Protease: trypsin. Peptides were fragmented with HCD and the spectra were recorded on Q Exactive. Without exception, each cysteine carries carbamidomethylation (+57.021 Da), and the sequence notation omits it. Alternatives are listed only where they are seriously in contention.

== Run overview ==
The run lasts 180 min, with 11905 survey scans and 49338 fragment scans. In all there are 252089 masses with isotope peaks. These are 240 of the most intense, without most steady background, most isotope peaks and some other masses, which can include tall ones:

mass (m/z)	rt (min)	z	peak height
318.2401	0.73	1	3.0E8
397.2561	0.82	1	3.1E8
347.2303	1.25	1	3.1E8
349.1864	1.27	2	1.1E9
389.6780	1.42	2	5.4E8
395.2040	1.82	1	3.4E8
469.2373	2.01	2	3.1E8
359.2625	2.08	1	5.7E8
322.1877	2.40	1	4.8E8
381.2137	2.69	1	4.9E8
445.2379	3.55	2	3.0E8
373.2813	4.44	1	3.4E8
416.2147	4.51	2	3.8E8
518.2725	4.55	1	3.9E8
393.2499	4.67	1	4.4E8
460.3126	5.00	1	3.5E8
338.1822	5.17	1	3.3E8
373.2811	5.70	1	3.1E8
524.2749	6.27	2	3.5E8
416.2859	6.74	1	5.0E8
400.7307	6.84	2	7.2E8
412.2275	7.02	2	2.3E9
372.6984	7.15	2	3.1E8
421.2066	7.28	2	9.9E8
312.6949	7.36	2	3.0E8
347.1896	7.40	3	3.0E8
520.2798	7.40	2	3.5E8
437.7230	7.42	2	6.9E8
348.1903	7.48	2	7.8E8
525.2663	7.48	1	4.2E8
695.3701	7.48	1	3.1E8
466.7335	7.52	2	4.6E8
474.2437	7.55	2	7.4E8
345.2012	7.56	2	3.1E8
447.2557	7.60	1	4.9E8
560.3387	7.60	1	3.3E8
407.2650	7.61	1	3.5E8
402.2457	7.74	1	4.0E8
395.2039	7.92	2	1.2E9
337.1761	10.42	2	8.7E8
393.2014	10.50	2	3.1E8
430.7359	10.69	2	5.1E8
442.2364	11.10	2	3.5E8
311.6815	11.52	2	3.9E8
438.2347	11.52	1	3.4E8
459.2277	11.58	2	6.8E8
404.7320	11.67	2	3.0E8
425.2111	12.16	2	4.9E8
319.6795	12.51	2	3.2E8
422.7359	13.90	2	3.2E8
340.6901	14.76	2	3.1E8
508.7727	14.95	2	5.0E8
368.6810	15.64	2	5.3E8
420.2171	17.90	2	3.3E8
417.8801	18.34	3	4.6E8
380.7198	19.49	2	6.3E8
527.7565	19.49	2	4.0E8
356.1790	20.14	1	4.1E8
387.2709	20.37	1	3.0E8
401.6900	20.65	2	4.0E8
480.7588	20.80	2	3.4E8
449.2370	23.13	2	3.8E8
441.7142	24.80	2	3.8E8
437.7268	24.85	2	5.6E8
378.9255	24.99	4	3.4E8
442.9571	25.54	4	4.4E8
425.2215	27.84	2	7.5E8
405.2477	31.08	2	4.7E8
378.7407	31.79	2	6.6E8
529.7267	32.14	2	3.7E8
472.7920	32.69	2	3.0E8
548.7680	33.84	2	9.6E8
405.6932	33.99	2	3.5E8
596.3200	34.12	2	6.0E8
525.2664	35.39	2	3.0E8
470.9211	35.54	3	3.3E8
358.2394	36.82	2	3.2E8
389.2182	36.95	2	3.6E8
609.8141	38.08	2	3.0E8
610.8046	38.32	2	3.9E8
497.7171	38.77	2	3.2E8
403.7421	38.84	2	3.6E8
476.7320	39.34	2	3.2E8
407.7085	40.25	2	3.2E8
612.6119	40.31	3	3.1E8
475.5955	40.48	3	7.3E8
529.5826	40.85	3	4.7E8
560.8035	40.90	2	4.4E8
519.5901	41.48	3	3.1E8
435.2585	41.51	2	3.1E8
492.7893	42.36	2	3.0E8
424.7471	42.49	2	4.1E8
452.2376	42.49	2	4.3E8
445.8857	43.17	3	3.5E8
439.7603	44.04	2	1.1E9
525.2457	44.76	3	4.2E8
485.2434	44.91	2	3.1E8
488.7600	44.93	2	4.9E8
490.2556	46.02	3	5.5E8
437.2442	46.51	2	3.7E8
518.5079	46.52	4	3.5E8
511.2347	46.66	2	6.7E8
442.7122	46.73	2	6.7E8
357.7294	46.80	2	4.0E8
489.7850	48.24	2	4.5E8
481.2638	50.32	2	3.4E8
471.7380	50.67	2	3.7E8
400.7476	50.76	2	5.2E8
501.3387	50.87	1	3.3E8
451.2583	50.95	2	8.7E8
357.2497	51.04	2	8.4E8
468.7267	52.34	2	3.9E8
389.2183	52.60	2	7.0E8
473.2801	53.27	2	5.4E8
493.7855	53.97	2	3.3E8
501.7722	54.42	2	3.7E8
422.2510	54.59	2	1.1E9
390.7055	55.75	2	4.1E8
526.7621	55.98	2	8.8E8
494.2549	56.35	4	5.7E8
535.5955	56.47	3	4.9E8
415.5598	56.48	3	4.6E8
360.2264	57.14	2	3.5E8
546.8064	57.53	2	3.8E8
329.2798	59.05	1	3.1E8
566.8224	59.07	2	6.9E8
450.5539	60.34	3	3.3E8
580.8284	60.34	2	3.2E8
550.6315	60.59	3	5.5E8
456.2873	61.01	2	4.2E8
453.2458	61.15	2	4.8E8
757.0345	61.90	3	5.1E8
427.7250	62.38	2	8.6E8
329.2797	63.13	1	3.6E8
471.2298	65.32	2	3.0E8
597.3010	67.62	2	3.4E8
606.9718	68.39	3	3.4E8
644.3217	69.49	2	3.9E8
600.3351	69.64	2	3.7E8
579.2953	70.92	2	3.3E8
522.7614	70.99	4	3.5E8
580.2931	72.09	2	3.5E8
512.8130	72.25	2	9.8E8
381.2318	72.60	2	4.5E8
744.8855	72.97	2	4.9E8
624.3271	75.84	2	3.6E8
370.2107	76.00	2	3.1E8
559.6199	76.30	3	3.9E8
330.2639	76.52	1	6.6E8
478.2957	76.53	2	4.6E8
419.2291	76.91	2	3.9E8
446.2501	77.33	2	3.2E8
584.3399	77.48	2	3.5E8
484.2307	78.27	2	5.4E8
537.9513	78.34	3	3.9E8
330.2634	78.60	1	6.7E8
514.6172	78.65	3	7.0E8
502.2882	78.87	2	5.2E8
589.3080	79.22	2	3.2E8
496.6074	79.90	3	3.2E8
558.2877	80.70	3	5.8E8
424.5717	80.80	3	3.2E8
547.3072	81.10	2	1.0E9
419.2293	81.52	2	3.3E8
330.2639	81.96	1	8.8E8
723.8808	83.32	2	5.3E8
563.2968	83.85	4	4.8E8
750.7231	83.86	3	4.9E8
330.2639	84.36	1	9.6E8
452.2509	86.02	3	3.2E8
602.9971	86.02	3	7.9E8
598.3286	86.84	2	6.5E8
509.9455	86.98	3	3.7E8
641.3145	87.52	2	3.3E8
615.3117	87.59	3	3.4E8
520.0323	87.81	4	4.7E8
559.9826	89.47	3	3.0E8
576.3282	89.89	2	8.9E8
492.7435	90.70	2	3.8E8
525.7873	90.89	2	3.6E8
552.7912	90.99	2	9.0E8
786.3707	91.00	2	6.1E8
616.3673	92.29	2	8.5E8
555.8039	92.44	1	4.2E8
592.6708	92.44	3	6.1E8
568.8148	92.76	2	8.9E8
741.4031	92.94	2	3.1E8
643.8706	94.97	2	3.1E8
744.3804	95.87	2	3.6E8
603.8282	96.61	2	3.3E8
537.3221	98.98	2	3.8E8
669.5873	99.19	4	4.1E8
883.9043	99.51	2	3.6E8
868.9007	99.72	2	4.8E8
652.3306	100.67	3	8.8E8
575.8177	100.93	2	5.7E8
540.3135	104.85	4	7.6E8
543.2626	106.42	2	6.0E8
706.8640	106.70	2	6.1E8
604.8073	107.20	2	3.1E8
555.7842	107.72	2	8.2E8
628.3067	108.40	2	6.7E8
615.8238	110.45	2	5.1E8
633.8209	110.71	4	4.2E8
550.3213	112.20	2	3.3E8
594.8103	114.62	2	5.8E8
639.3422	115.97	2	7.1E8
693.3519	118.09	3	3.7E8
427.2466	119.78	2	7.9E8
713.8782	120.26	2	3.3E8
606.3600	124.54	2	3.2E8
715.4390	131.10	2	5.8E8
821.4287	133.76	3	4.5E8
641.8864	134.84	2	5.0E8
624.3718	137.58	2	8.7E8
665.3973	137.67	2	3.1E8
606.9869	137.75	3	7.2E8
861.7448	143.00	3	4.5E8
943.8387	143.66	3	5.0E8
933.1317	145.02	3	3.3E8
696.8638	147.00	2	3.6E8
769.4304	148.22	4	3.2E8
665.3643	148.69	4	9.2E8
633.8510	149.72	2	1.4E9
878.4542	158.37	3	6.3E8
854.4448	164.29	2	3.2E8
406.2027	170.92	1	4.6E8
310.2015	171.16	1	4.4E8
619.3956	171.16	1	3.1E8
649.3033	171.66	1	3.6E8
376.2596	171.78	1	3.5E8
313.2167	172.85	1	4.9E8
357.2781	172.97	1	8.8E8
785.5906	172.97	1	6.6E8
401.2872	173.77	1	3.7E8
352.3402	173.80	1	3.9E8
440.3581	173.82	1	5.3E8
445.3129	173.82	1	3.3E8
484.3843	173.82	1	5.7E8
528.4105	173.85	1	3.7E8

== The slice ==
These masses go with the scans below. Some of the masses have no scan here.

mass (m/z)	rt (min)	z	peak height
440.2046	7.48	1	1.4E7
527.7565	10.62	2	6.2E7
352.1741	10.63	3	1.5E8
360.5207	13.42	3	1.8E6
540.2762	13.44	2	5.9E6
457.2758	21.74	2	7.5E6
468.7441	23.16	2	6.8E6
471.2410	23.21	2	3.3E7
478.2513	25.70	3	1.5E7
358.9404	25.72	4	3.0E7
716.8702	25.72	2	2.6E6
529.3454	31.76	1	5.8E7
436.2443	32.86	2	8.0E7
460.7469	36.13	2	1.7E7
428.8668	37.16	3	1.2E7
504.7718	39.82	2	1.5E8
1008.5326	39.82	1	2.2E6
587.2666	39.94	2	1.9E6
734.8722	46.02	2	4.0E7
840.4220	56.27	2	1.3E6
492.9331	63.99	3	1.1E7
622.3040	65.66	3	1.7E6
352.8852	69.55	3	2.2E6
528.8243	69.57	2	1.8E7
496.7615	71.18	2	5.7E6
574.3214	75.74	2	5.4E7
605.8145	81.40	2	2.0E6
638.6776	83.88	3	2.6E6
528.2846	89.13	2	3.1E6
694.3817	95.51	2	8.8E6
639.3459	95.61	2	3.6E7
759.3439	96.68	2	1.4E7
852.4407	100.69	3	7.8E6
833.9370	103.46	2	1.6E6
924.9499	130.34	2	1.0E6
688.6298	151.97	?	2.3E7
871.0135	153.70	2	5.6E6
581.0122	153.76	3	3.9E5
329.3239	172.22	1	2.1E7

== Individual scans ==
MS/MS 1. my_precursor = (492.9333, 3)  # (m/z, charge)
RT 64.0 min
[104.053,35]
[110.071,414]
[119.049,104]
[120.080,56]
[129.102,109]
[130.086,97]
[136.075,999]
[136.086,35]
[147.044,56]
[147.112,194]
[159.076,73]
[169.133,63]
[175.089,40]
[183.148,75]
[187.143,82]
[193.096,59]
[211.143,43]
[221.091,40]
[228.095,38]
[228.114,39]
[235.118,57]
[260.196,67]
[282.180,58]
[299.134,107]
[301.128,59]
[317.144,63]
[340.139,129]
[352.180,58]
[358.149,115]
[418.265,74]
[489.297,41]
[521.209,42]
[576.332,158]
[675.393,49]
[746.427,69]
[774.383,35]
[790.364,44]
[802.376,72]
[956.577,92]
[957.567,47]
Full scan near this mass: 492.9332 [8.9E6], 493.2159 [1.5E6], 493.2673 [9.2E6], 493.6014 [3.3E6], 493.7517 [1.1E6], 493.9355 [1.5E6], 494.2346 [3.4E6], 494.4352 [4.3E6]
Peptide call: YGYHPLAVSASAIK (98%)
Fragment matches: 136.075 Y immonium | 110.071 H immonium | 147.112 y1 | 576.332 y6 | 358.149 int(GYH) | 129.102 y1-H2O | 130.086 y1-NH3 | 956.577 y10 | 183.148 int(PL-CO) | 418.265 y4 | 159.076 int(SA) | 802.376 b7 | 746.427 y8 | 260.196 y2 | 317.144 int(SASA) | 193.096 a2 | 301.128 int(YH) | 282.180 int(PLA) | 235.118 int(HP) | 675.393 y7 | 211.143 int(PL) | 521.209 b4 | 489.297 y5 | 221.091 b2 | 774.383 a7

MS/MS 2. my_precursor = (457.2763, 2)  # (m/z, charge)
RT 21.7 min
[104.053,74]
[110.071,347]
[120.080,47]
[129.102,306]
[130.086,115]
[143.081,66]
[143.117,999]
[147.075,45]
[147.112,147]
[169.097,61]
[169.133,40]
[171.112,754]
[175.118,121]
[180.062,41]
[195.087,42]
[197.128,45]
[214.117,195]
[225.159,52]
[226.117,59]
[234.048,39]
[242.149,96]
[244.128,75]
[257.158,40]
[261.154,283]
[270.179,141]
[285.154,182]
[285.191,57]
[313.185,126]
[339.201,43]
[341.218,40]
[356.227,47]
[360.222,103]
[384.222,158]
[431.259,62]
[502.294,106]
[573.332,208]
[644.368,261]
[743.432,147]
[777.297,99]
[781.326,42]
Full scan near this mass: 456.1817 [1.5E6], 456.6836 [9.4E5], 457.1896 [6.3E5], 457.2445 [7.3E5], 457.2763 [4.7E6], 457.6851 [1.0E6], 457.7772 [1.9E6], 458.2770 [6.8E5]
Peptide call: AVVAAAAVNK (99%)
Fragment matches: 143.117 a2 | 171.112 b2 | 129.102 y1-H2O | 261.154 y2 | 644.368 y7 | 573.332 y6 | 214.117 int(VN) | 285.154 int(AVN) | 147.112 y1 | 743.432 y8 | 270.179 b3 | 313.185 int(VAAA) | 130.086 y1-NH3 | 502.294 y5 | 360.222 y3 | 242.149 int(VAA) | 244.128 y2-NH3 | 143.081 int(AA) | 431.259 y4 | 341.218 b4

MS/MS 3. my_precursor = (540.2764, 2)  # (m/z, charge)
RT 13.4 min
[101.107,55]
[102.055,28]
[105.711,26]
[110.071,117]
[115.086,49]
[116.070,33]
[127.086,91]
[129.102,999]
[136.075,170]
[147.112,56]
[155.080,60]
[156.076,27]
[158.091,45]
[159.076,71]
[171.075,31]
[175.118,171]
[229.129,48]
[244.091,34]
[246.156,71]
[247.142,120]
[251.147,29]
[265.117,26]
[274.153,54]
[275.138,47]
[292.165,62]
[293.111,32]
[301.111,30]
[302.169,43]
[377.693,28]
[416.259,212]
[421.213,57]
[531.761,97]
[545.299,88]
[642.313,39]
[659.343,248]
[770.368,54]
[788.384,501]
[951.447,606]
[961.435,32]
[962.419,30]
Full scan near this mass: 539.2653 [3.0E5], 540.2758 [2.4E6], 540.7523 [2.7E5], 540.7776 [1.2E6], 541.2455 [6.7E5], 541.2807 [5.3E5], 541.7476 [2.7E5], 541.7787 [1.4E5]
Peptide call: KYENEGIAR (99%)
Fragment matches: 951.447 y8 | 788.384 y7 | 659.343 y6 | 416.259 y4 | 175.118 y1 | 136.075 Y immonium | 531.761 parent-NH3²⁺ | 545.299 y5 | 246.156 y2 | 292.165 b2 | 101.107 a1 | 770.368 y7-H2O | 274.153 b2-H2O | 229.129 y2-NH3 | 275.138 b2-NH3 | 158.091 y1-NH3 | 642.313 y6-NH3 | 244.091 int(EN) | 293.111 int(YE) | 301.111 int(NEG) | 102.055 E immonium | 265.117 int(YE-CO)

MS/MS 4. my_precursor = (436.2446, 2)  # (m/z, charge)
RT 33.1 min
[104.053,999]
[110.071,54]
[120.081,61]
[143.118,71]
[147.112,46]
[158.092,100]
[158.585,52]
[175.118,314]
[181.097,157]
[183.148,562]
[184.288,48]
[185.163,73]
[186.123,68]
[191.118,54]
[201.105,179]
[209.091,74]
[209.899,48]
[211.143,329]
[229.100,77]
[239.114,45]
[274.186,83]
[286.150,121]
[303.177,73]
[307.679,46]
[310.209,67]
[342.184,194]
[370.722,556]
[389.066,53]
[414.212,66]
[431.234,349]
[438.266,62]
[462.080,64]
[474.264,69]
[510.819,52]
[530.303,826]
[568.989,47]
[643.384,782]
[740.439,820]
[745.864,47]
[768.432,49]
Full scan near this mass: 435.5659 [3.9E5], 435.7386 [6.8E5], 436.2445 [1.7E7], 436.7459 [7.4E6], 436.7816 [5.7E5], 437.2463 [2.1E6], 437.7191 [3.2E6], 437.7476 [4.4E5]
Peptide call: MPLVQQR (99%)
Fragment matches: 104.053 M immonium | 530.303 y4 | 740.439 y6 | 643.384 y5 | 183.148 int(PL-CO) | 370.722 y6²⁺ | 431.234 y3 | 211.143 int(PL) | 175.118 y1 | 342.184 b3 | 201.105 a2 | 286.150 y2-NH3 | 158.092 y1-NH3 | 229.100 b2 | 303.177 y2 | 310.209 int(PLV) | 414.212 y3-NH3 | 438.266 int(PLVQ)

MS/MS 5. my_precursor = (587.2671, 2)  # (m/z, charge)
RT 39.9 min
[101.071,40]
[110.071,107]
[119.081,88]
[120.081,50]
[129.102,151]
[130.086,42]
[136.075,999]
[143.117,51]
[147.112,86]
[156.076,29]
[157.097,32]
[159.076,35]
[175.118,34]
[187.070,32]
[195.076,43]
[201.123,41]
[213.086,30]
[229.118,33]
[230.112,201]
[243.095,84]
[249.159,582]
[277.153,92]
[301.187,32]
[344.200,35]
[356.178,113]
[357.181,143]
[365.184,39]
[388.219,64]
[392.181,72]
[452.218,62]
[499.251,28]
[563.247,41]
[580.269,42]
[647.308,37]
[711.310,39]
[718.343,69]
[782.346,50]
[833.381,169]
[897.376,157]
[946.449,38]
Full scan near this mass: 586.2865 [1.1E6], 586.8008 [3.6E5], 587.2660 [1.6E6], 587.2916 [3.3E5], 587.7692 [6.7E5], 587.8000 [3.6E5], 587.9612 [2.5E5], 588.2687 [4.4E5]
Peptide call: YLDAMQSM[Oxidation]AK (99%)
Fragment matches: 136.075 Y immonium | 249.159 a2 | 833.381 y8-CH4SO | 897.376 y8 | 129.102 y1-H2O | 277.153 b2 | 147.112 y1 | 392.181 b3 | 388.219 y4-CH4SO | 452.218 y4 | 782.346 y7 | 130.086 y1-NH3 | 580.269 y5 | 201.123 y2-NH3 | 563.247 y5-NH3 | 101.071 Q immonium | 711.310 y6 | 365.184 y3 | 159.076 int(DA-CO) | 229.118 int(LD) | 301.187 y3-CH4SO | 187.070 int(DA)

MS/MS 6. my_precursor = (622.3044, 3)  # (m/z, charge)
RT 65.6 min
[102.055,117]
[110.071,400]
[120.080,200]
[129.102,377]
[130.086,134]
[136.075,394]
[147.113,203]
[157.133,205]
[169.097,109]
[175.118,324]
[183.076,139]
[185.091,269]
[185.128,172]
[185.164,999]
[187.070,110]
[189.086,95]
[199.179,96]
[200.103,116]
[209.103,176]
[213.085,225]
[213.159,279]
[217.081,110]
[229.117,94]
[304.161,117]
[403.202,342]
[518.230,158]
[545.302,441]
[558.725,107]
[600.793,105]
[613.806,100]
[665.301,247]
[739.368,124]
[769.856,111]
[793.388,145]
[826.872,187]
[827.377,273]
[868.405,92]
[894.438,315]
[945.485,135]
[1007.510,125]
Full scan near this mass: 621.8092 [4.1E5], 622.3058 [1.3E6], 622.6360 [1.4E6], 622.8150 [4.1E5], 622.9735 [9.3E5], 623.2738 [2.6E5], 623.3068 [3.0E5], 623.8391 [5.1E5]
Peptide call: VLDTNGEEITKFDNNR (99%)
Fragment matches: 185.164 a2 | 403.202 y3 | 175.118 y1 | 894.438 y7 | 213.159 b2 | 827.377 y14²⁺ iso1 | 665.301 y5 | 120.080 F immonium | 826.872 y14²⁺ | 518.230 y4 | 793.388 y6 | 1007.510 y8 | 102.055 E immonium

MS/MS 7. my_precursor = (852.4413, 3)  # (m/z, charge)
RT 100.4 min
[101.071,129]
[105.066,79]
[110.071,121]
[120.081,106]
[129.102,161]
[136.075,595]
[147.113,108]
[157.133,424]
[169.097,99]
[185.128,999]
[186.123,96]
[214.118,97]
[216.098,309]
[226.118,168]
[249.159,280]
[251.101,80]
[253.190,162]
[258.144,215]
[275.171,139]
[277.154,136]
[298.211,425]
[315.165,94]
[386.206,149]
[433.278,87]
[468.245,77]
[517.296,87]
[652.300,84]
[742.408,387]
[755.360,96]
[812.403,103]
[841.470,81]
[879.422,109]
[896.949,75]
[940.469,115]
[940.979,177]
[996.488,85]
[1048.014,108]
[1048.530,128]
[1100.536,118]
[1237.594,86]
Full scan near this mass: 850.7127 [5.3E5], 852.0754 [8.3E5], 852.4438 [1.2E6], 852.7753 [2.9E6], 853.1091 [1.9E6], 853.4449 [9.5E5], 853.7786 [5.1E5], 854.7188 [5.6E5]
Peptide call: LALYSQSGLLSNAHGSDVPQLEQK (99%)
Fragment matches: 185.128 b2 | 136.075 Y immonium | 298.211 b3 | 157.133 a2 | 742.408 y6 | 216.098 int(SQ) | 249.159 int(LY-CO) | 258.144 y2-NH3 | 226.118 int(PQ) | 129.102 y1-H2O | 386.206 y3-H2O | 275.171 y2 | 277.154 int(LY) | 101.071 Q immonium | 110.071 H immonium | 1100.536 y10 | 940.469 y18²⁺ | 1048.014 y20²⁺ | 147.113 y1 | 755.360 y14²⁺ | 315.165 int(LSN) | 517.296 y4 | 1237.594 y11 | 841.470 y7 | 251.101 int(YS) | 468.245 int(PQLE) | 896.949 y17²⁺

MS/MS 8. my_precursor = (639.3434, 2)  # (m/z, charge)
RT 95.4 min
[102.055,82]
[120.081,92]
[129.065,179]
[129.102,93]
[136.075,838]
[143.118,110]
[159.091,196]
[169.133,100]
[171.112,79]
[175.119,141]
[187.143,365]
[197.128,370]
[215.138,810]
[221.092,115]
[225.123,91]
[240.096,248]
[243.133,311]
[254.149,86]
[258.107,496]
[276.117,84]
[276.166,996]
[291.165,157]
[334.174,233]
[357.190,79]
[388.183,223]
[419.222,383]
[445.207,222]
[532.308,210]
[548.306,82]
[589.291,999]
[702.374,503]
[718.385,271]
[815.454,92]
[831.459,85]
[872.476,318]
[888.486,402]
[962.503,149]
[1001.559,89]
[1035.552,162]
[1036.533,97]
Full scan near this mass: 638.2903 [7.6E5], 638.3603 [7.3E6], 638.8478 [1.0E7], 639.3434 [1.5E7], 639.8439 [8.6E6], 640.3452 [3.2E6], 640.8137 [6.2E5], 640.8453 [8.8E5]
Peptide call: ELYGIIPTDTR (99%)
Fragment matches: 589.291 y5 | 276.166 y2 | 136.075 Y immonium | 215.138 a2 | 702.374 y6 | 872.476 y8 | 243.133 b2 | 334.174 int(LYG) | 388.183 b3-H2O | 445.207 b4-H2O | 1035.552 y9 | 175.119 y1 | 221.092 int(YG) | 143.118 int(GI-CO) | 815.454 y7 | 225.123 b2-H2O | 102.055 a1 | 171.112 int(GI)

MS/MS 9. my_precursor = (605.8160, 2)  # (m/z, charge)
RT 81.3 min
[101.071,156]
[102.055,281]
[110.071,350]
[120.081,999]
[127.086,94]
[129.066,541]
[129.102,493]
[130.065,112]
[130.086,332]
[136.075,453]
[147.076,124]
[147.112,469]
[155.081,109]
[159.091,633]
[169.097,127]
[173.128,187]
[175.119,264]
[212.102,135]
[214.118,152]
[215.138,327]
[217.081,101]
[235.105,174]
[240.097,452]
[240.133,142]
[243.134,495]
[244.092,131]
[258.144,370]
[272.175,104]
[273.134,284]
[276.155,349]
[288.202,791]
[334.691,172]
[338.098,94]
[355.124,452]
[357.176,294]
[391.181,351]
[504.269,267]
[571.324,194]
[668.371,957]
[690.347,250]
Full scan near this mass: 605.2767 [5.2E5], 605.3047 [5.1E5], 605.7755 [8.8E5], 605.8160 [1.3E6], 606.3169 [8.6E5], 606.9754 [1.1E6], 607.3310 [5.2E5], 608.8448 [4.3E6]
Peptide call: LENWPPADLR (85%)
Fragment matches: 668.371 y6 | 288.202 y2 | 159.091 W immonium | 243.134 b2 | 215.138 a2 | 357.176 b3 | 102.055 E immonium | 175.119 y1 | 571.324 y5 | 334.691 y6²⁺

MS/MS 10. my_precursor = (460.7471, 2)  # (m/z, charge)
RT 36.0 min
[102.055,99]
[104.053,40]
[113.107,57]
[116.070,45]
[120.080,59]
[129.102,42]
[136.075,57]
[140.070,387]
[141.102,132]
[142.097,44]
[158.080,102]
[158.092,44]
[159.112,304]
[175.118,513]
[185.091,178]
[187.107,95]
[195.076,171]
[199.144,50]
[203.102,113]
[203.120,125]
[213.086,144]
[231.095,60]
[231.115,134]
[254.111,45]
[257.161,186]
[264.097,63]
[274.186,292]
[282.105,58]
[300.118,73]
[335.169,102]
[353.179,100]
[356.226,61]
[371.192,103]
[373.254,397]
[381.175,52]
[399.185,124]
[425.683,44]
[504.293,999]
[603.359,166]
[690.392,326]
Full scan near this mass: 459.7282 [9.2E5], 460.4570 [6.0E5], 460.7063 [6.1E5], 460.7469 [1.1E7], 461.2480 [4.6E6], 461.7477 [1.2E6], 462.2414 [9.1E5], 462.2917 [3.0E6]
Peptide call: ETSVMVVR (99%)
Fragment matches: 504.293 y4 | 175.118 y1 | 373.254 y3 | 690.392 y6 | 159.112 int(SV-CO) | 274.186 y2 | 257.161 y2-NH3 | 603.359 y5 | 213.086 b2-H2O | 231.115 int(VM) | 203.120 int(VM-CO) | 399.185 b4-H2O | 203.102 a2 | 102.055 a1 | 187.107 int(SV) | 300.118 b3-H2O | 356.226 y3-NH3 | 231.095 b2 | 199.144 int(VV) | 158.092 y1-NH3 | 104.053 M immonium

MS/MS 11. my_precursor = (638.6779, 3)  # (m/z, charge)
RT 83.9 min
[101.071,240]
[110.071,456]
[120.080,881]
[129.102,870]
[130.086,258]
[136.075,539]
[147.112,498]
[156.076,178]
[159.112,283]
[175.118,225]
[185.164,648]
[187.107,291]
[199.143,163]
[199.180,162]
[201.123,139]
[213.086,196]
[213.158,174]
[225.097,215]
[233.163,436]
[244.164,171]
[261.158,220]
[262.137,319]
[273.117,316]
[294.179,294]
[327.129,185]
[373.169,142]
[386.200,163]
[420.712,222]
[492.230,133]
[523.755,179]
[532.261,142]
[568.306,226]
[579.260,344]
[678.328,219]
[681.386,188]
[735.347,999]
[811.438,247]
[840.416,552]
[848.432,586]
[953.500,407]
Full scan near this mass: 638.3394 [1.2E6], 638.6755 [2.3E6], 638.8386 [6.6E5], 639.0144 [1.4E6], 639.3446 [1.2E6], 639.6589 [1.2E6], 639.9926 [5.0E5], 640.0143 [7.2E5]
Peptide call: SGQIKPNDLIIGVSTEDK (99%)
Fragment matches: 735.347 y7 | 129.102 y1-H2O | 848.432 y8 | 840.416 b8 | 147.112 y1 | 953.500 b9 | 579.260 y5 | 262.137 y2 | 273.117 b3 | 130.086 y1-NH3 | 101.071 Q immonium | 420.712 b8²⁺ | 678.328 y6 | 327.129 int(PND) | 386.200 b4 | 373.169 y3-H2O | 492.230 y4

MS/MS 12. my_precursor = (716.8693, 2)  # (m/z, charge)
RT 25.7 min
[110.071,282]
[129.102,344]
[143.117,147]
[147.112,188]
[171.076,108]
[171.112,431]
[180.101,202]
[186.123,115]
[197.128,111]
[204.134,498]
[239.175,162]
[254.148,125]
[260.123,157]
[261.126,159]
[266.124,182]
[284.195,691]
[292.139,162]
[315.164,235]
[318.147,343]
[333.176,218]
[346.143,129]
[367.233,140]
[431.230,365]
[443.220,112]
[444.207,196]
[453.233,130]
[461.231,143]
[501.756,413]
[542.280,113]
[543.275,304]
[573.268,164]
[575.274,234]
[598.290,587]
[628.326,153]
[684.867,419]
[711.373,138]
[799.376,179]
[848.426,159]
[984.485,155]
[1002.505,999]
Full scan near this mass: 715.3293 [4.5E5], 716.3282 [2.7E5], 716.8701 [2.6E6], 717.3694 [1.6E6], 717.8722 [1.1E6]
Peptide call: IGIM[Oxidation]PGHIHQEGK (99%)
Fragment matches: 1002.505 y9 | 284.195 b3 | 598.290 y5 | 204.134 y2 | 171.112 b2 | 684.867 parent-CH4SO²⁺ | 501.756 y9²⁺ | 431.230 b4 | 129.102 y1-H2O | 318.147 int(GIM[Oxidation]) | 543.275 y10-CH4SO²⁺ | 110.071 H immonium | 315.164 y3-H2O | 575.274 y10²⁺ | 333.176 y3 | 444.207 y4-NH3 | 147.112 y1 | 266.124 int(HQ) | 292.139 int(PGH) | 848.426 y7 | 261.126 int(IM[Oxidation]) | 984.485 y9-H2O | 143.117 a2 | 461.231 y4 | 367.233 b4-CH4SO | 711.373 y6 | 453.233 y8²⁺ | 186.123 y2-H2O | 542.280 int(PGHIH) | 443.220 y4-H2O

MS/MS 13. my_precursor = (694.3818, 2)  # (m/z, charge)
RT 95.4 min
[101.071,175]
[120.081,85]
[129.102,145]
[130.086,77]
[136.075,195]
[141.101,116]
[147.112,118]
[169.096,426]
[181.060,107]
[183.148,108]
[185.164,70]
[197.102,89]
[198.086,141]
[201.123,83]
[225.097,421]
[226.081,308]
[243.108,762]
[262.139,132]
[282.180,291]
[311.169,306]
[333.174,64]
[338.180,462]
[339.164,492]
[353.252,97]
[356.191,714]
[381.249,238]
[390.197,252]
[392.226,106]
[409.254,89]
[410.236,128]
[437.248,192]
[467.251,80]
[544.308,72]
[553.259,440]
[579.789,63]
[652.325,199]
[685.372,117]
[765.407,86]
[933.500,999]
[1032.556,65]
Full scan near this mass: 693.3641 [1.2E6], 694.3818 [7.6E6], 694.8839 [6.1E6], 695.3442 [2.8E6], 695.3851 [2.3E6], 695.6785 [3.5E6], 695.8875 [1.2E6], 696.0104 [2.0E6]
Peptide call: QNLVPAIVYGADK (99%)
Fragment matches: 933.500 y9 | 243.108 b2 | 356.191 b3 | 339.164 b3-NH3 | 338.180 b3-H2O | 553.259 y5 | 169.096 int(PA) | 225.097 b2-H2O | 226.081 b2-NH3 | 282.180 int(PAI) | 390.197 y4 | 381.249 int(LVPA) | 652.325 y6 | 136.075 Y immonium | 437.248 b4-H2O | 101.071 a1 | 129.102 y1-H2O | 262.139 y2 | 147.112 y1 | 685.372 parent-H2O²⁺ | 141.101 int(PA-CO) | 765.407 y7 | 467.251 y9²⁺ | 130.086 y1-NH3 | 544.308 int(PAIVY) | 333.174 y3

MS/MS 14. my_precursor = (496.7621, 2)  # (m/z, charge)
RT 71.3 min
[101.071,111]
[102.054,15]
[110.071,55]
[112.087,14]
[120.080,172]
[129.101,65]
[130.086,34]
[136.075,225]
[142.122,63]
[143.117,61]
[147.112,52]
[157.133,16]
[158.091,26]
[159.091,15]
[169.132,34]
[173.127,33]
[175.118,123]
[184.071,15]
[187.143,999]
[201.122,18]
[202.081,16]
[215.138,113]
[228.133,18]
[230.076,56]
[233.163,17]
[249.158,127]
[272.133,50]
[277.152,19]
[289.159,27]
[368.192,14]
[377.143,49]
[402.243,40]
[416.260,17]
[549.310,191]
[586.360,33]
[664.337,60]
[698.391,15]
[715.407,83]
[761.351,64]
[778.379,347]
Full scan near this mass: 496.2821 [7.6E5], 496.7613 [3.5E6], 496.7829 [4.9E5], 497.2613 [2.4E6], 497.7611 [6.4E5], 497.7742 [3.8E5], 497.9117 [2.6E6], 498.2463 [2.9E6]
Peptide call: TINDFLNR (99%)
Fragment matches: 187.143 a2 | 778.379 y6 | 549.310 y4 | 120.080 F immonium | 175.118 y1 | 215.138 b2 | 761.351 y6-NH3 | 664.337 y5 | 230.076 int(ND) | 272.133 y2-NH3 | 377.143 int(NDF) | 402.243 y3 | 289.159 y2 | 158.091 y1-NH3 | 228.133 int(IN) | 202.081 int(ND-CO) | 112.087 R-NH3 immonium

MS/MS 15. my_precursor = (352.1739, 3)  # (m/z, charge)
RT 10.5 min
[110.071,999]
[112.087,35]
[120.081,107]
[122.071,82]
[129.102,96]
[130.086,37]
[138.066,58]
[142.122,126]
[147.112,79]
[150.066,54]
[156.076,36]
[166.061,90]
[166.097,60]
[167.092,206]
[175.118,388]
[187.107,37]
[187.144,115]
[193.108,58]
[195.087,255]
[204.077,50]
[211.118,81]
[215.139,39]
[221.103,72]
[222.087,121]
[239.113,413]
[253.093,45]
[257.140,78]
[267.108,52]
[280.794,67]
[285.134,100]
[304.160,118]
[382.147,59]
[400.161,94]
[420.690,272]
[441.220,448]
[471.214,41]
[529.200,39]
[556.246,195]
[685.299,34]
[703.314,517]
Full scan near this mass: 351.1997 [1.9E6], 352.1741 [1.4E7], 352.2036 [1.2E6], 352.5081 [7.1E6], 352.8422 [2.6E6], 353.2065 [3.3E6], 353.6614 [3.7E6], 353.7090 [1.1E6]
Peptide call: ITHFDHER (99%)
Fragment matches: 110.071 H immonium | 703.314 y5 | 441.220 y3 | 239.113 int(TH) | 175.118 y1 | 420.690 y6²⁺ | 556.246 y4 | 304.160 y2 | 187.144 a2 | 120.081 F immonium | 285.134 int(HF) | 400.161 int(HFD) | 211.118 int(TH-CO) | 257.140 int(HF-CO) | 221.103 int(TH-H2O) | 280.794 y6³⁺ | 267.108 int(HE) | 253.093 int(DH) | 471.214 y7²⁺ | 529.200 int(FDHE) | 215.139 b2 | 112.087 R-NH3 immonium | 685.299 y5-H2O

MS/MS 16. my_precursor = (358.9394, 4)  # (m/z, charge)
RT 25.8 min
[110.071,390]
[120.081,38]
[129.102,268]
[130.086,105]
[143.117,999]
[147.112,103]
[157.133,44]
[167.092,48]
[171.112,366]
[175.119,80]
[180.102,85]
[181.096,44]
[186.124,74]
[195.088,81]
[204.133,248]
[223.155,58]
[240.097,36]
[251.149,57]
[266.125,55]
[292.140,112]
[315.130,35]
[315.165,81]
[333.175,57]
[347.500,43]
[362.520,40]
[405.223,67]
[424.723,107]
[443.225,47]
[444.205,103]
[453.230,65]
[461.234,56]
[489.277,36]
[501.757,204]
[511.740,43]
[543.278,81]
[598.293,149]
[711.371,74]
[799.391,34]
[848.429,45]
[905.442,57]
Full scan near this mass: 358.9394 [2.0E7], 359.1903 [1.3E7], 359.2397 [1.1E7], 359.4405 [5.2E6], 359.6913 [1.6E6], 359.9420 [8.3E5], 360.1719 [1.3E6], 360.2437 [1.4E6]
Same neutral mass as scan 12, in a different charge state and at about the same time. Recurring here: that scan's y2, y3, y4, y5, y6, y7, y8²⁺ and y9²⁺.
Peptide call: IGIM[Oxidation]PGHIHQEGK (99%)
Fragment matches: 143.117 a2 | 110.071 H immonium | 171.112 b2 | 129.102 y1-H2O | 204.133 y2 | 501.757 y9²⁺ | 598.293 y5 | 292.140 int(PGH) | 424.723 y7²⁺ | 130.086 y1-NH3 | 147.112 y1 | 444.205 y4-NH3 | 195.088 int(GH) | 315.165 y3-H2O | 186.124 y2-H2O | 711.371 y6 | 405.223 int(PGHI) | 453.230 y8²⁺ | 223.155 int(HI-CO) | 251.149 int(HI) | 333.175 y3 | 905.442 y8 | 461.234 y4 | 266.125 int(HQ) | 167.092 y3²⁺ | 443.225 y4-H2O | 848.429 y7 | 315.130 int(QEG)

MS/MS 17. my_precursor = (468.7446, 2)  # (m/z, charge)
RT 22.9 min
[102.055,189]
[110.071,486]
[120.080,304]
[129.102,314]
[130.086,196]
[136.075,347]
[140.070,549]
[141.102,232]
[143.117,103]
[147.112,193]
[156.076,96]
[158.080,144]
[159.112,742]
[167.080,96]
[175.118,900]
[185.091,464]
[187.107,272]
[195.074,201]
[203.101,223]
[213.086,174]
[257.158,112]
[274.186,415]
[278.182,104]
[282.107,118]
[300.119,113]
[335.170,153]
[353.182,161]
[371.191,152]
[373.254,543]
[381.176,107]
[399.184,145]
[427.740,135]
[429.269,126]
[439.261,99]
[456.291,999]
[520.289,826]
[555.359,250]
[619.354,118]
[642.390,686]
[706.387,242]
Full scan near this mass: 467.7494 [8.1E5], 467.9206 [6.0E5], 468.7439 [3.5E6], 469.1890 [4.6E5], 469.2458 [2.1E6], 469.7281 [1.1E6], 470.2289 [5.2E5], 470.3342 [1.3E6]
Compared with scan 10, this peptide measures about 16.00 Da heavier. Shared peaks include that scan's y1, y2 and y3. Moved by the same mass: that scan's y4 to 520.289, y5 to 619.354, y6 to 706.387.
Peptide call: ETSVM[Oxidation]VVR (99%)
Fragment matches: 456.291 y4-CH4SO | 175.118 y1 | 520.289 y4 | 642.390 y6-CH4SO | 373.254 y3 | 274.186 y2 | 555.359 y5-CH4SO | 706.387 y6 | 203.101 a2 | 102.055 a1 | 213.086 b2-H2O | 399.184 b4-H2O | 619.354 y5 | 300.119 b3-H2O | 257.158 y2-NH3

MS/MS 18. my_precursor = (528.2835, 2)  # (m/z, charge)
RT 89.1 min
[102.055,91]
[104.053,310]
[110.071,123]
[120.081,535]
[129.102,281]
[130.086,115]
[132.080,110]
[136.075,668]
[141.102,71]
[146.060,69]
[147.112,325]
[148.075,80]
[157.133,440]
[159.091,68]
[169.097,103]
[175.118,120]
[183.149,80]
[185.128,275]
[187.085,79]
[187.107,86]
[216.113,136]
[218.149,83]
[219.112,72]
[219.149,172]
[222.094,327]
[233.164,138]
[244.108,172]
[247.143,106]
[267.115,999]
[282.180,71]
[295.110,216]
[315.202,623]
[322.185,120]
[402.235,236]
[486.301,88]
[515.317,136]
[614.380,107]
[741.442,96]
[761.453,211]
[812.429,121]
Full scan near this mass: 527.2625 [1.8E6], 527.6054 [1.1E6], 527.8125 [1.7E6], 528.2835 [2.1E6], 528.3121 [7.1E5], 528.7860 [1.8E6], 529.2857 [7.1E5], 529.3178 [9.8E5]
Peptide call: MYFVLSPAK (99%)
Fragment matches: 267.115 a2 | 136.075 Y immonium | 315.202 y3 | 120.081 F immonium | 147.112 y1 | 104.053 M immonium | 129.102 y1-H2O | 402.235 y4 | 295.110 b2 | 761.453 y7 | 219.149 int(FV-CO) | 515.317 y5 | 130.086 y1-NH3 | 614.380 y6 | 247.143 int(FV) | 169.097 int(PA) | 218.149 y2 | 141.102 int(PA-CO)

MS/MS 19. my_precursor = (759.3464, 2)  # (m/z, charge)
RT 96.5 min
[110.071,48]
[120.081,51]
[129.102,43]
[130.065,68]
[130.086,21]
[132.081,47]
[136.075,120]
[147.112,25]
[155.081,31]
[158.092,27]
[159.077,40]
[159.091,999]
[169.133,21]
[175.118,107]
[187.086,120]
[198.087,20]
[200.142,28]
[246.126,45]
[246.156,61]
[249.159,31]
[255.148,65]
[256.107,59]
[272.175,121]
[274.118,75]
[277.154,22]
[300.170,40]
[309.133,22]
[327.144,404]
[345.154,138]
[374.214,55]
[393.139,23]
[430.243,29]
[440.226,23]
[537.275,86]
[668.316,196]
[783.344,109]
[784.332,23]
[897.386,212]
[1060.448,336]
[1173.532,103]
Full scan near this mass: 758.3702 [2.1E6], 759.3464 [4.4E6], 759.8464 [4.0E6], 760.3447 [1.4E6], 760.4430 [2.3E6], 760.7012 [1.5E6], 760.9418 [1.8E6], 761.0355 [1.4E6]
Peptide call: ASWLYNDMYQAR (99%)
Fragment matches: 159.091 W immonium | 327.144 b3-H2O | 1060.448 y8 | 897.386 y7 | 668.316 y5 | 345.154 b3 | 272.175 int(WL-CO) | 136.075 Y immonium | 783.344 y6 | 175.118 y1 | 1173.532 y9 | 537.275 y4 | 274.118 int(SW) | 246.156 y2 | 256.107 int(SW-H2O) | 374.214 y3 | 300.170 int(WL) | 159.077 b2 | 249.159 int(LY-CO) | 158.092 y1-NH3 | 393.139 int(YND) | 440.226 b4-H2O | 277.154 int(LY)

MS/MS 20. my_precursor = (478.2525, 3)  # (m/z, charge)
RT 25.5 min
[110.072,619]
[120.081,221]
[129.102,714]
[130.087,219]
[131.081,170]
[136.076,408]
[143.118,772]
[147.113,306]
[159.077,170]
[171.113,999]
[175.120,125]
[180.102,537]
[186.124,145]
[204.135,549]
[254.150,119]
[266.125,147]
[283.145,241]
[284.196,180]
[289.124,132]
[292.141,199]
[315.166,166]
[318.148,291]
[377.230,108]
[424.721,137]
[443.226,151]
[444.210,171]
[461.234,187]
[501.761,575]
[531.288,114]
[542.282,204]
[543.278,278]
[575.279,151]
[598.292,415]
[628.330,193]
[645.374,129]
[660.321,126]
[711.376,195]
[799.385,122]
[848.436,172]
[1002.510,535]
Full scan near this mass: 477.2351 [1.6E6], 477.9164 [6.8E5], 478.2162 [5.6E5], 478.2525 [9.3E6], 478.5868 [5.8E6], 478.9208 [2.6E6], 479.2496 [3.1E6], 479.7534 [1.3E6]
The same neutral mass as scan 16, in a different charge state and at about the same time. Recurring here: that scan's y1, y2, y4, y5, y6, y7, y7²⁺ and y9²⁺.
Peptide call: IGIM[Oxidation]PGHIHQEGK (99%)
Fragment matches: 171.113 b2 | 143.118 a2 | 129.102 y1-H2O | 110.072 H immonium | 501.761 y9²⁺ | 204.135 y2 | 1002.510 y9 | 598.292 y5 | 147.113 y1 | 318.148 int(GIM[Oxidation]) | 543.278 y10-CH4SO²⁺ | 130.087 y1-NH3 | 542.282 int(PGHIH) | 292.141 int(PGH) | 711.376 y6 | 628.330 y12-CH4SO²⁺ | 461.234 y4 | 284.196 b3 | 848.436 y7 | 444.210 y4-NH3 | 315.166 y3-H2O | 575.279 y10²⁺ | 443.226 y4-H2O | 266.125 int(HQ) | 186.124 y2-H2O | 424.721 y7²⁺ | 660.321 y12²⁺

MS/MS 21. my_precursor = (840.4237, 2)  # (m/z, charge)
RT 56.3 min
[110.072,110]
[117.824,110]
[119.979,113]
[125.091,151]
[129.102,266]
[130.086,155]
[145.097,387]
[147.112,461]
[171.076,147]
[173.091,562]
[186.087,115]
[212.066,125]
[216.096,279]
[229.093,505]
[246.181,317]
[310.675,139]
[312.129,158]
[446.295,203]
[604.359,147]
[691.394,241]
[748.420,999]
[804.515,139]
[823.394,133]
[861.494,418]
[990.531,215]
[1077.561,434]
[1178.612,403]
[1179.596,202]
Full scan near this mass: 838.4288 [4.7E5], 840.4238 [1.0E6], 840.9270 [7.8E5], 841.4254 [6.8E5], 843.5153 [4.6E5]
Peptide call: TANNTTSEIGSSASLVK (99%)
Fragment matches: 748.420 y8 | 173.091 b2 | 229.093 int(NN) | 147.112 y1 | 1077.561 y11 | 861.494 y9 | 1178.612 y12 | 145.097 a2 | 246.181 y2 | 216.096 int(NT) | 129.102 y1-H2O | 691.394 y7 | 990.531 y10 | 446.295 y4 | 130.086 y1-NH3 | 604.359 y6 | 186.087 int(AN)

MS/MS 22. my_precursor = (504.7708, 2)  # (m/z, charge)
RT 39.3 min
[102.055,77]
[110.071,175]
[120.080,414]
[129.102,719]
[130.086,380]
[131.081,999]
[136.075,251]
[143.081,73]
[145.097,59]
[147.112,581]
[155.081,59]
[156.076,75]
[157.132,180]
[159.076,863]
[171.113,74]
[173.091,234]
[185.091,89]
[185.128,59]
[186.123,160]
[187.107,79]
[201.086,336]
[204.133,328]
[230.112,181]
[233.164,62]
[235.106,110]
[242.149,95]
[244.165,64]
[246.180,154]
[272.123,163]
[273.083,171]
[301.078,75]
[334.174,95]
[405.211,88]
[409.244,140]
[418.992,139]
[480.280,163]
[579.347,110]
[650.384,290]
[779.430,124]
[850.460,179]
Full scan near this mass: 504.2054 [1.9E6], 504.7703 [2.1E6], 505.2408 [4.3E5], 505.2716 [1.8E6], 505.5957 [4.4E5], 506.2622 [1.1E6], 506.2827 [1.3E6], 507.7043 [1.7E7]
Peptide call: SAAEAVAYVK (99%)
Fragment matches: 131.081 a2 | 159.076 b2 | 129.102 y1-H2O | 147.112 y1 | 130.086 y1-NH3 | 201.086 int(AE) | 650.384 y6 | 136.075 Y immonium | 173.091 int(AE-CO) | 230.112 b3 | 850.460 y8 | 272.123 int(AAE) | 480.280 y4 | 246.180 y2 | 409.244 y3 | 779.430 y7 | 235.106 int(AY) | 579.347 y5 | 242.149 int(AVA) | 334.174 int(VAY) | 405.211 int(AVAY) | 102.055 E immonium | 171.113 int(AV) | 143.081 int(AA)

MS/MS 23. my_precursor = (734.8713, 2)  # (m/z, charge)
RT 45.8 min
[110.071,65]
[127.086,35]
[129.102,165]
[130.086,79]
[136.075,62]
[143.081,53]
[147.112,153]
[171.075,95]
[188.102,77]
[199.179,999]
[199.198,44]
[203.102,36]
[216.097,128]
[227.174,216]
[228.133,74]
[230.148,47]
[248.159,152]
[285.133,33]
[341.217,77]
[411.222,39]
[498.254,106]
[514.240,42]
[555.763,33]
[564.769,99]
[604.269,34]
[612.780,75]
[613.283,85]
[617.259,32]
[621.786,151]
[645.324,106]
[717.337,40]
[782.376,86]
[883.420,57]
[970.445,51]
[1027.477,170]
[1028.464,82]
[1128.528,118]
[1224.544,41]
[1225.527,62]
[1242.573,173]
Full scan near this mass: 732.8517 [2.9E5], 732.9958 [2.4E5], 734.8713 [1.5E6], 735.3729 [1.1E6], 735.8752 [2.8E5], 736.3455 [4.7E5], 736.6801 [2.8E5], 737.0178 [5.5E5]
Peptide call: no reliable match

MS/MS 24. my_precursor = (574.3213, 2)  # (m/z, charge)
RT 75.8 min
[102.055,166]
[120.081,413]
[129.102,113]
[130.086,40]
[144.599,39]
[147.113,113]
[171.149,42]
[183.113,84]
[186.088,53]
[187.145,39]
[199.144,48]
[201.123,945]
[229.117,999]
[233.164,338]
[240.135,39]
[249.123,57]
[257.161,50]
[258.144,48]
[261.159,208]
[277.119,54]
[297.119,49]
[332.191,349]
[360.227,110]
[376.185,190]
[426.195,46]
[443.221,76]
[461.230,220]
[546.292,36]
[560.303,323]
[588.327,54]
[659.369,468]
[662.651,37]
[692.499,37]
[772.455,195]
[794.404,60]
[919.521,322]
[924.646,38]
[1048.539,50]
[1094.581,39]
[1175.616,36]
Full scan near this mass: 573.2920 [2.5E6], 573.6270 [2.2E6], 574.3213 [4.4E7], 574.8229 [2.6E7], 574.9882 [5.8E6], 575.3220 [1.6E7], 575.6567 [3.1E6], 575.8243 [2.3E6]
Peptide call: VEFIVVEGQK (99%)
Fragment matches: 229.117 b2 | 201.123 a2 | 659.369 y6 | 120.081 F immonium | 332.191 y3 | 233.164 int(FI-CO) | 560.303 y5 | 919.521 y8 | 461.230 y4 | 261.159 int(FI) | 772.455 y7 | 376.185 b3 | 102.055 E immonium | 147.113 y1 | 129.102 y1-H2O | 360.227 int(FIV) | 443.221 y4-H2O | 249.123 int(EF-CO) | 277.119 int(EF) | 186.088 int(GQ) | 257.161 y2-H2O | 199.144 int(VV) | 258.144 y2-NH3 | 171.149 int(VV-CO) | 130.086 y1-NH3

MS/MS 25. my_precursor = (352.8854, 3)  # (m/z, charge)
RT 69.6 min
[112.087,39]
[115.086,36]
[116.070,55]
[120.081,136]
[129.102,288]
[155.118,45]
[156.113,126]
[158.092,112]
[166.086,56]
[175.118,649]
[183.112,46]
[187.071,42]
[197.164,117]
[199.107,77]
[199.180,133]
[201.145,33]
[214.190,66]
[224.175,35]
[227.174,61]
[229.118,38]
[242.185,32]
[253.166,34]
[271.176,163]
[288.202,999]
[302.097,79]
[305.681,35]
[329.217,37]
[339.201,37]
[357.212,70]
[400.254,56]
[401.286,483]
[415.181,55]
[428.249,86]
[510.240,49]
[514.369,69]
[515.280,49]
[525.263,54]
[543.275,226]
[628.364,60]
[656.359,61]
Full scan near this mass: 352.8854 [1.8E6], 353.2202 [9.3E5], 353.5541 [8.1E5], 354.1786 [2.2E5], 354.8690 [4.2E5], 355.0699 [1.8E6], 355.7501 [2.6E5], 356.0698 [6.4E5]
Peptide call: KIDADLILR (99%)
Fragment matches: 288.202 y2 | 175.118 y1 | 401.286 y3 | 543.275 b5 | 271.176 y2-NH3 | 199.180 int(LI-CO) | 158.092 y1-NH3 | 428.249 b4 | 302.097 int(DAD) | 357.212 b3 | 514.369 y4 | 214.190 a2 | 227.174 int(LI) | 656.359 b6 | 628.364 a6 | 400.254 a4 | 415.181 int(IDAD) | 525.263 b5-H2O | 515.280 a5 | 187.071 int(DA) | 112.087 R-NH3 immonium | 229.118 int(ID) | 339.201 b3-H2O | 329.217 a3 | 224.175 b2-H2O | 201.145 y3²⁺ | 242.185 b2

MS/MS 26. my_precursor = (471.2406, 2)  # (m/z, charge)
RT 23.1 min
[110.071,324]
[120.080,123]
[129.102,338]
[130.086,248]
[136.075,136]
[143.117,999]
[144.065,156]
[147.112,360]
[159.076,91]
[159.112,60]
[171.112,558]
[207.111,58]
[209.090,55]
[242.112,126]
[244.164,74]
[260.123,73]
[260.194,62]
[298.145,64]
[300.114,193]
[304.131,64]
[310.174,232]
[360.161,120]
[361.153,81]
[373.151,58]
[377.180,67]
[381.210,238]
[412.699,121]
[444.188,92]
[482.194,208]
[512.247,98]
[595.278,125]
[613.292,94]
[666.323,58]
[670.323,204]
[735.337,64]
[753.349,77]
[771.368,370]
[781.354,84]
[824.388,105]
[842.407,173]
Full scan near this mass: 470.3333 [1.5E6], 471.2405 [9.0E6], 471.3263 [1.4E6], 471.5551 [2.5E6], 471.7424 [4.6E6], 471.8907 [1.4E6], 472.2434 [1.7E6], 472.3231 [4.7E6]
Peptide call: VATGTMAYK (99%)
Fragment matches: 143.117 a2 | 171.112 b2 | 771.368 y7 | 147.112 y1 | 129.102 y1-H2O | 130.086 y1-NH3 | 381.210 y3 | 310.174 y2 | 670.323 y6 | 842.407 y8 | 136.075 Y immonium | 242.112 int(TGT-H2O) | 595.278 y5-H2O | 412.699 y8-H2O²⁺ | 824.388 y8-H2O | 512.247 y4 | 613.292 y5 | 159.076 int(TG) | 361.153 int(GTMA) | 753.349 y7-H2O | 244.164 a3 | 260.123 int(TGT) | 377.180 y7-H2O²⁺ | 298.145 y5-H2O²⁺ | 304.131 int(TMA)

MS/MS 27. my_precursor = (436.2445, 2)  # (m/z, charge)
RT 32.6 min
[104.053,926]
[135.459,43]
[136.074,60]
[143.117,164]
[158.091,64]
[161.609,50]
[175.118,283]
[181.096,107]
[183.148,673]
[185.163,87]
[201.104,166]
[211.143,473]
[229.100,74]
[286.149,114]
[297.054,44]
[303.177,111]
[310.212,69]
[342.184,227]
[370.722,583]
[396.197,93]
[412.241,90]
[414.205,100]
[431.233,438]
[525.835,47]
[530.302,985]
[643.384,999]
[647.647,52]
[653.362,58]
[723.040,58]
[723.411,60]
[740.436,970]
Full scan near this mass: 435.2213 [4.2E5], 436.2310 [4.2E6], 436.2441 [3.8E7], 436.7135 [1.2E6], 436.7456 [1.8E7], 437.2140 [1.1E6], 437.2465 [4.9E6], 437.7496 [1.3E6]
Same precursor as scan 4. Recurring here: scan 4's b3, y1, y2, y3, y4, y5, y6 and y6²⁺.
Peptide call: MPLVQQR (99%)
Fragment matches: 643.384 y5 | 530.302 y4 | 740.436 y6 | 104.053 M immonium | 183.148 int(PL-CO) | 370.722 y6²⁺ | 211.143 int(PL) | 431.233 y3 | 175.118 y1 | 342.184 b3 | 201.104 a2 | 286.149 y2-NH3 | 303.177 y2 | 414.205 y3-NH3 | 229.100 b2 | 310.212 int(PLV) | 158.091 y1-NH3 | 723.411 y6-NH3

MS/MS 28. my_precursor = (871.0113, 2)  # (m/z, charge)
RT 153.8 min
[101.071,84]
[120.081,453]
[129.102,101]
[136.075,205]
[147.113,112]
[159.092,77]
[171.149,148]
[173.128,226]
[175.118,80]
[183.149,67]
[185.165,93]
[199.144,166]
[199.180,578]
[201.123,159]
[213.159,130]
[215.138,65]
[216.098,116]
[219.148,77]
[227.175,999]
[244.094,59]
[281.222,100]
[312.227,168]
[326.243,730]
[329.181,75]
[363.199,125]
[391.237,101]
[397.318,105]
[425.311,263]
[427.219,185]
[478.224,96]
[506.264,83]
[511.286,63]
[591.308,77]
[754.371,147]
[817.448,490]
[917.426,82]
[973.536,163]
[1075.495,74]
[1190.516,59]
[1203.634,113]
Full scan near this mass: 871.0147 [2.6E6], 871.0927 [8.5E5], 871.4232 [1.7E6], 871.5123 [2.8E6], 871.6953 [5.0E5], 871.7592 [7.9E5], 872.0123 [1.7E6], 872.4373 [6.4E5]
Peptide call: LIVVITEGVPTLDMLK (99%)
Fragment matches: 227.175 b2 | 326.243 b3 | 199.180 a2 | 817.448 y7 | 425.311 b4 | 427.219 int(PTLD) | 312.227 int(IVV) | 199.144 int(VV) | 973.536 y9 | 171.149 int(VV-CO) | 213.159 int(IV) | 1203.634 y11 | 147.113 y1 | 397.318 a4 | 129.102 y1-H2O | 391.237 y3 | 185.165 int(IV-CO) | 506.264 y4 | 215.138 int(IT)

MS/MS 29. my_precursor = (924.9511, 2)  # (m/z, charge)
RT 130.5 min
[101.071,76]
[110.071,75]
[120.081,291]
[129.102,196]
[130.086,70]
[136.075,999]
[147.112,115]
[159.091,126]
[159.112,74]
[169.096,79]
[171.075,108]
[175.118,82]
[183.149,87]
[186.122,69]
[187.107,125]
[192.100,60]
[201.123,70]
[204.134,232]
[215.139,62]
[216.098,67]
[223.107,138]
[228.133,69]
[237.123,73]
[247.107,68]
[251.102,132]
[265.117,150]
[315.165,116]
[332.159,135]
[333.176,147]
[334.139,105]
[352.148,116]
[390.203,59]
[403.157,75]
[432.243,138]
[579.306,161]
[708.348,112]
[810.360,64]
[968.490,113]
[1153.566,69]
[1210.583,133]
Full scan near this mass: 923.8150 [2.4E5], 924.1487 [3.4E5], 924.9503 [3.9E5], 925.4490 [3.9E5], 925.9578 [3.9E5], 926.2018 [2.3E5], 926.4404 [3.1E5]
Peptide call: VSYTSTGGGAFLEFVEGK (99%)
Fragment matches: 136.075 Y immonium | 120.081 F immonium | 204.134 y2 | 129.102 y1-H2O | 579.306 y5 | 265.117 int(YT) | 333.176 y3 | 432.243 y4 | 223.107 int(SY-CO) | 332.159 b3-H2O | 251.102 int(SY) | 187.107 b2 | 315.165 y3-H2O | 352.148 int(SYT) | 147.112 y1 | 968.490 y8 | 708.348 y6 | 334.139 int(SYT-H2O) | 169.096 b2-H2O | 159.112 a2 | 237.123 int(YT-CO) | 130.086 y1-NH3 | 186.122 y2-H2O | 1153.566 y11 | 247.107 int(YT-H2O) | 216.098 int(TGG) | 810.360 b9 | 390.203 int(FLE)

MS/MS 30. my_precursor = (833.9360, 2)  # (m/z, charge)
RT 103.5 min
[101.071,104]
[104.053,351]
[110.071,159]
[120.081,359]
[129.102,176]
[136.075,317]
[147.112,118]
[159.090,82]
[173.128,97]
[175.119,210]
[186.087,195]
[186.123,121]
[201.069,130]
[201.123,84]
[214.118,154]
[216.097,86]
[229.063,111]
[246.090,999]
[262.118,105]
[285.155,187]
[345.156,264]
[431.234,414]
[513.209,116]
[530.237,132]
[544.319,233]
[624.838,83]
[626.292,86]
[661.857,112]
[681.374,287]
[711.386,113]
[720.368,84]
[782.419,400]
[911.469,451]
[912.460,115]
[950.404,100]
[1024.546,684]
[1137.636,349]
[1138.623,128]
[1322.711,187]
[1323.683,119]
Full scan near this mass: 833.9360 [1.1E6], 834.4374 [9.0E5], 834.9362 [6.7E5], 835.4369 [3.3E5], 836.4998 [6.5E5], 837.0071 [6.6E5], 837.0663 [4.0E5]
Peptide call: MNVGQILETHLGGAAR (99%)
Fragment matches: 246.090 b2 | 1024.546 y10 | 911.469 y9 | 431.234 y5 | 782.419 y8 | 104.053 M immonium | 1137.636 y11 | 681.374 y7 | 345.156 b3 | 544.319 y6 | 175.119 y1 | 186.087 int(GQ) | 1322.711 y13 | 285.155 int(VGQ) | 110.071 H immonium | 214.118 int(NV) | 530.237 b5 | 186.123 int(NV-CO) | 513.209 b5-NH3 | 711.386 y14²⁺ | 661.857 y13²⁺ | 229.063 b2-NH3 | 101.071 Q immonium | 626.292 b6-NH3 | 624.838 y12-NH3²⁺

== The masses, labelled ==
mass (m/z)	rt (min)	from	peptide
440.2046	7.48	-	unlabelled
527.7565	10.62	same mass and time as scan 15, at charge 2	ITHFDHER
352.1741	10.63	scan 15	ITHFDHER
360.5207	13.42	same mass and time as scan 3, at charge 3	KYENEGIAR
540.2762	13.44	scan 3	KYENEGIAR
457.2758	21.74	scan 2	AVVAAAAVNK
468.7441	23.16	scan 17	ETSVM[Oxidation]VVR
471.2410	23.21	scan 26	VATGTMAYK
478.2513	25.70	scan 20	IGIM[Oxidation]PGHIHQEGK
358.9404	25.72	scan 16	IGIM[Oxidation]PGHIHQEGK
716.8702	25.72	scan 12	IGIM[Oxidation]PGHIHQEGK
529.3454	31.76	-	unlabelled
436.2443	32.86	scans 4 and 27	MPLVQQR
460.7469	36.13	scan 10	ETSVMVVR
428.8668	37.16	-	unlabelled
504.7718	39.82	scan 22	SAAEAVAYVK
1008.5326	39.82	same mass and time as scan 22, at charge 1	SAAEAVAYVK
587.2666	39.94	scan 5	YLDAMQSM[Oxidation]AK
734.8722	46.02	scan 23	unlabelled
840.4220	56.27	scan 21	TANNTTSEIGSSASLVK
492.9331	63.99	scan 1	YGYHPLAVSASAIK
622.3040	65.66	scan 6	VLDTNGEEITKFDNNR
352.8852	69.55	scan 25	KIDADLILR
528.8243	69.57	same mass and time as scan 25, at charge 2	KIDADLILR
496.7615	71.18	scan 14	TINDFLNR
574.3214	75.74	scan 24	VEFIVVEGQK
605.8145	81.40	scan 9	LENWPPADLR
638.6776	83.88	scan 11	SGQIKPNDLIIGVSTEDK
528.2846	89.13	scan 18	MYFVLSPAK
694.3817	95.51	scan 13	QNLVPAIVYGADK
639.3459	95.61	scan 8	ELYGIIPTDTR
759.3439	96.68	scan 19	ASWLYNDMYQAR
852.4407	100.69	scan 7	LALYSQSGLLSNAHGSDVPQLEQK
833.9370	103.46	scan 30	MNVGQILETHLGGAAR
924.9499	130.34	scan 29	VSYTSTGGGAFLEFVEGK
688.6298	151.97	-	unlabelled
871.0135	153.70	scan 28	LIVVITEGVPTLDMLK
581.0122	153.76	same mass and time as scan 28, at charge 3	LIVVITEGVPTLDMLK
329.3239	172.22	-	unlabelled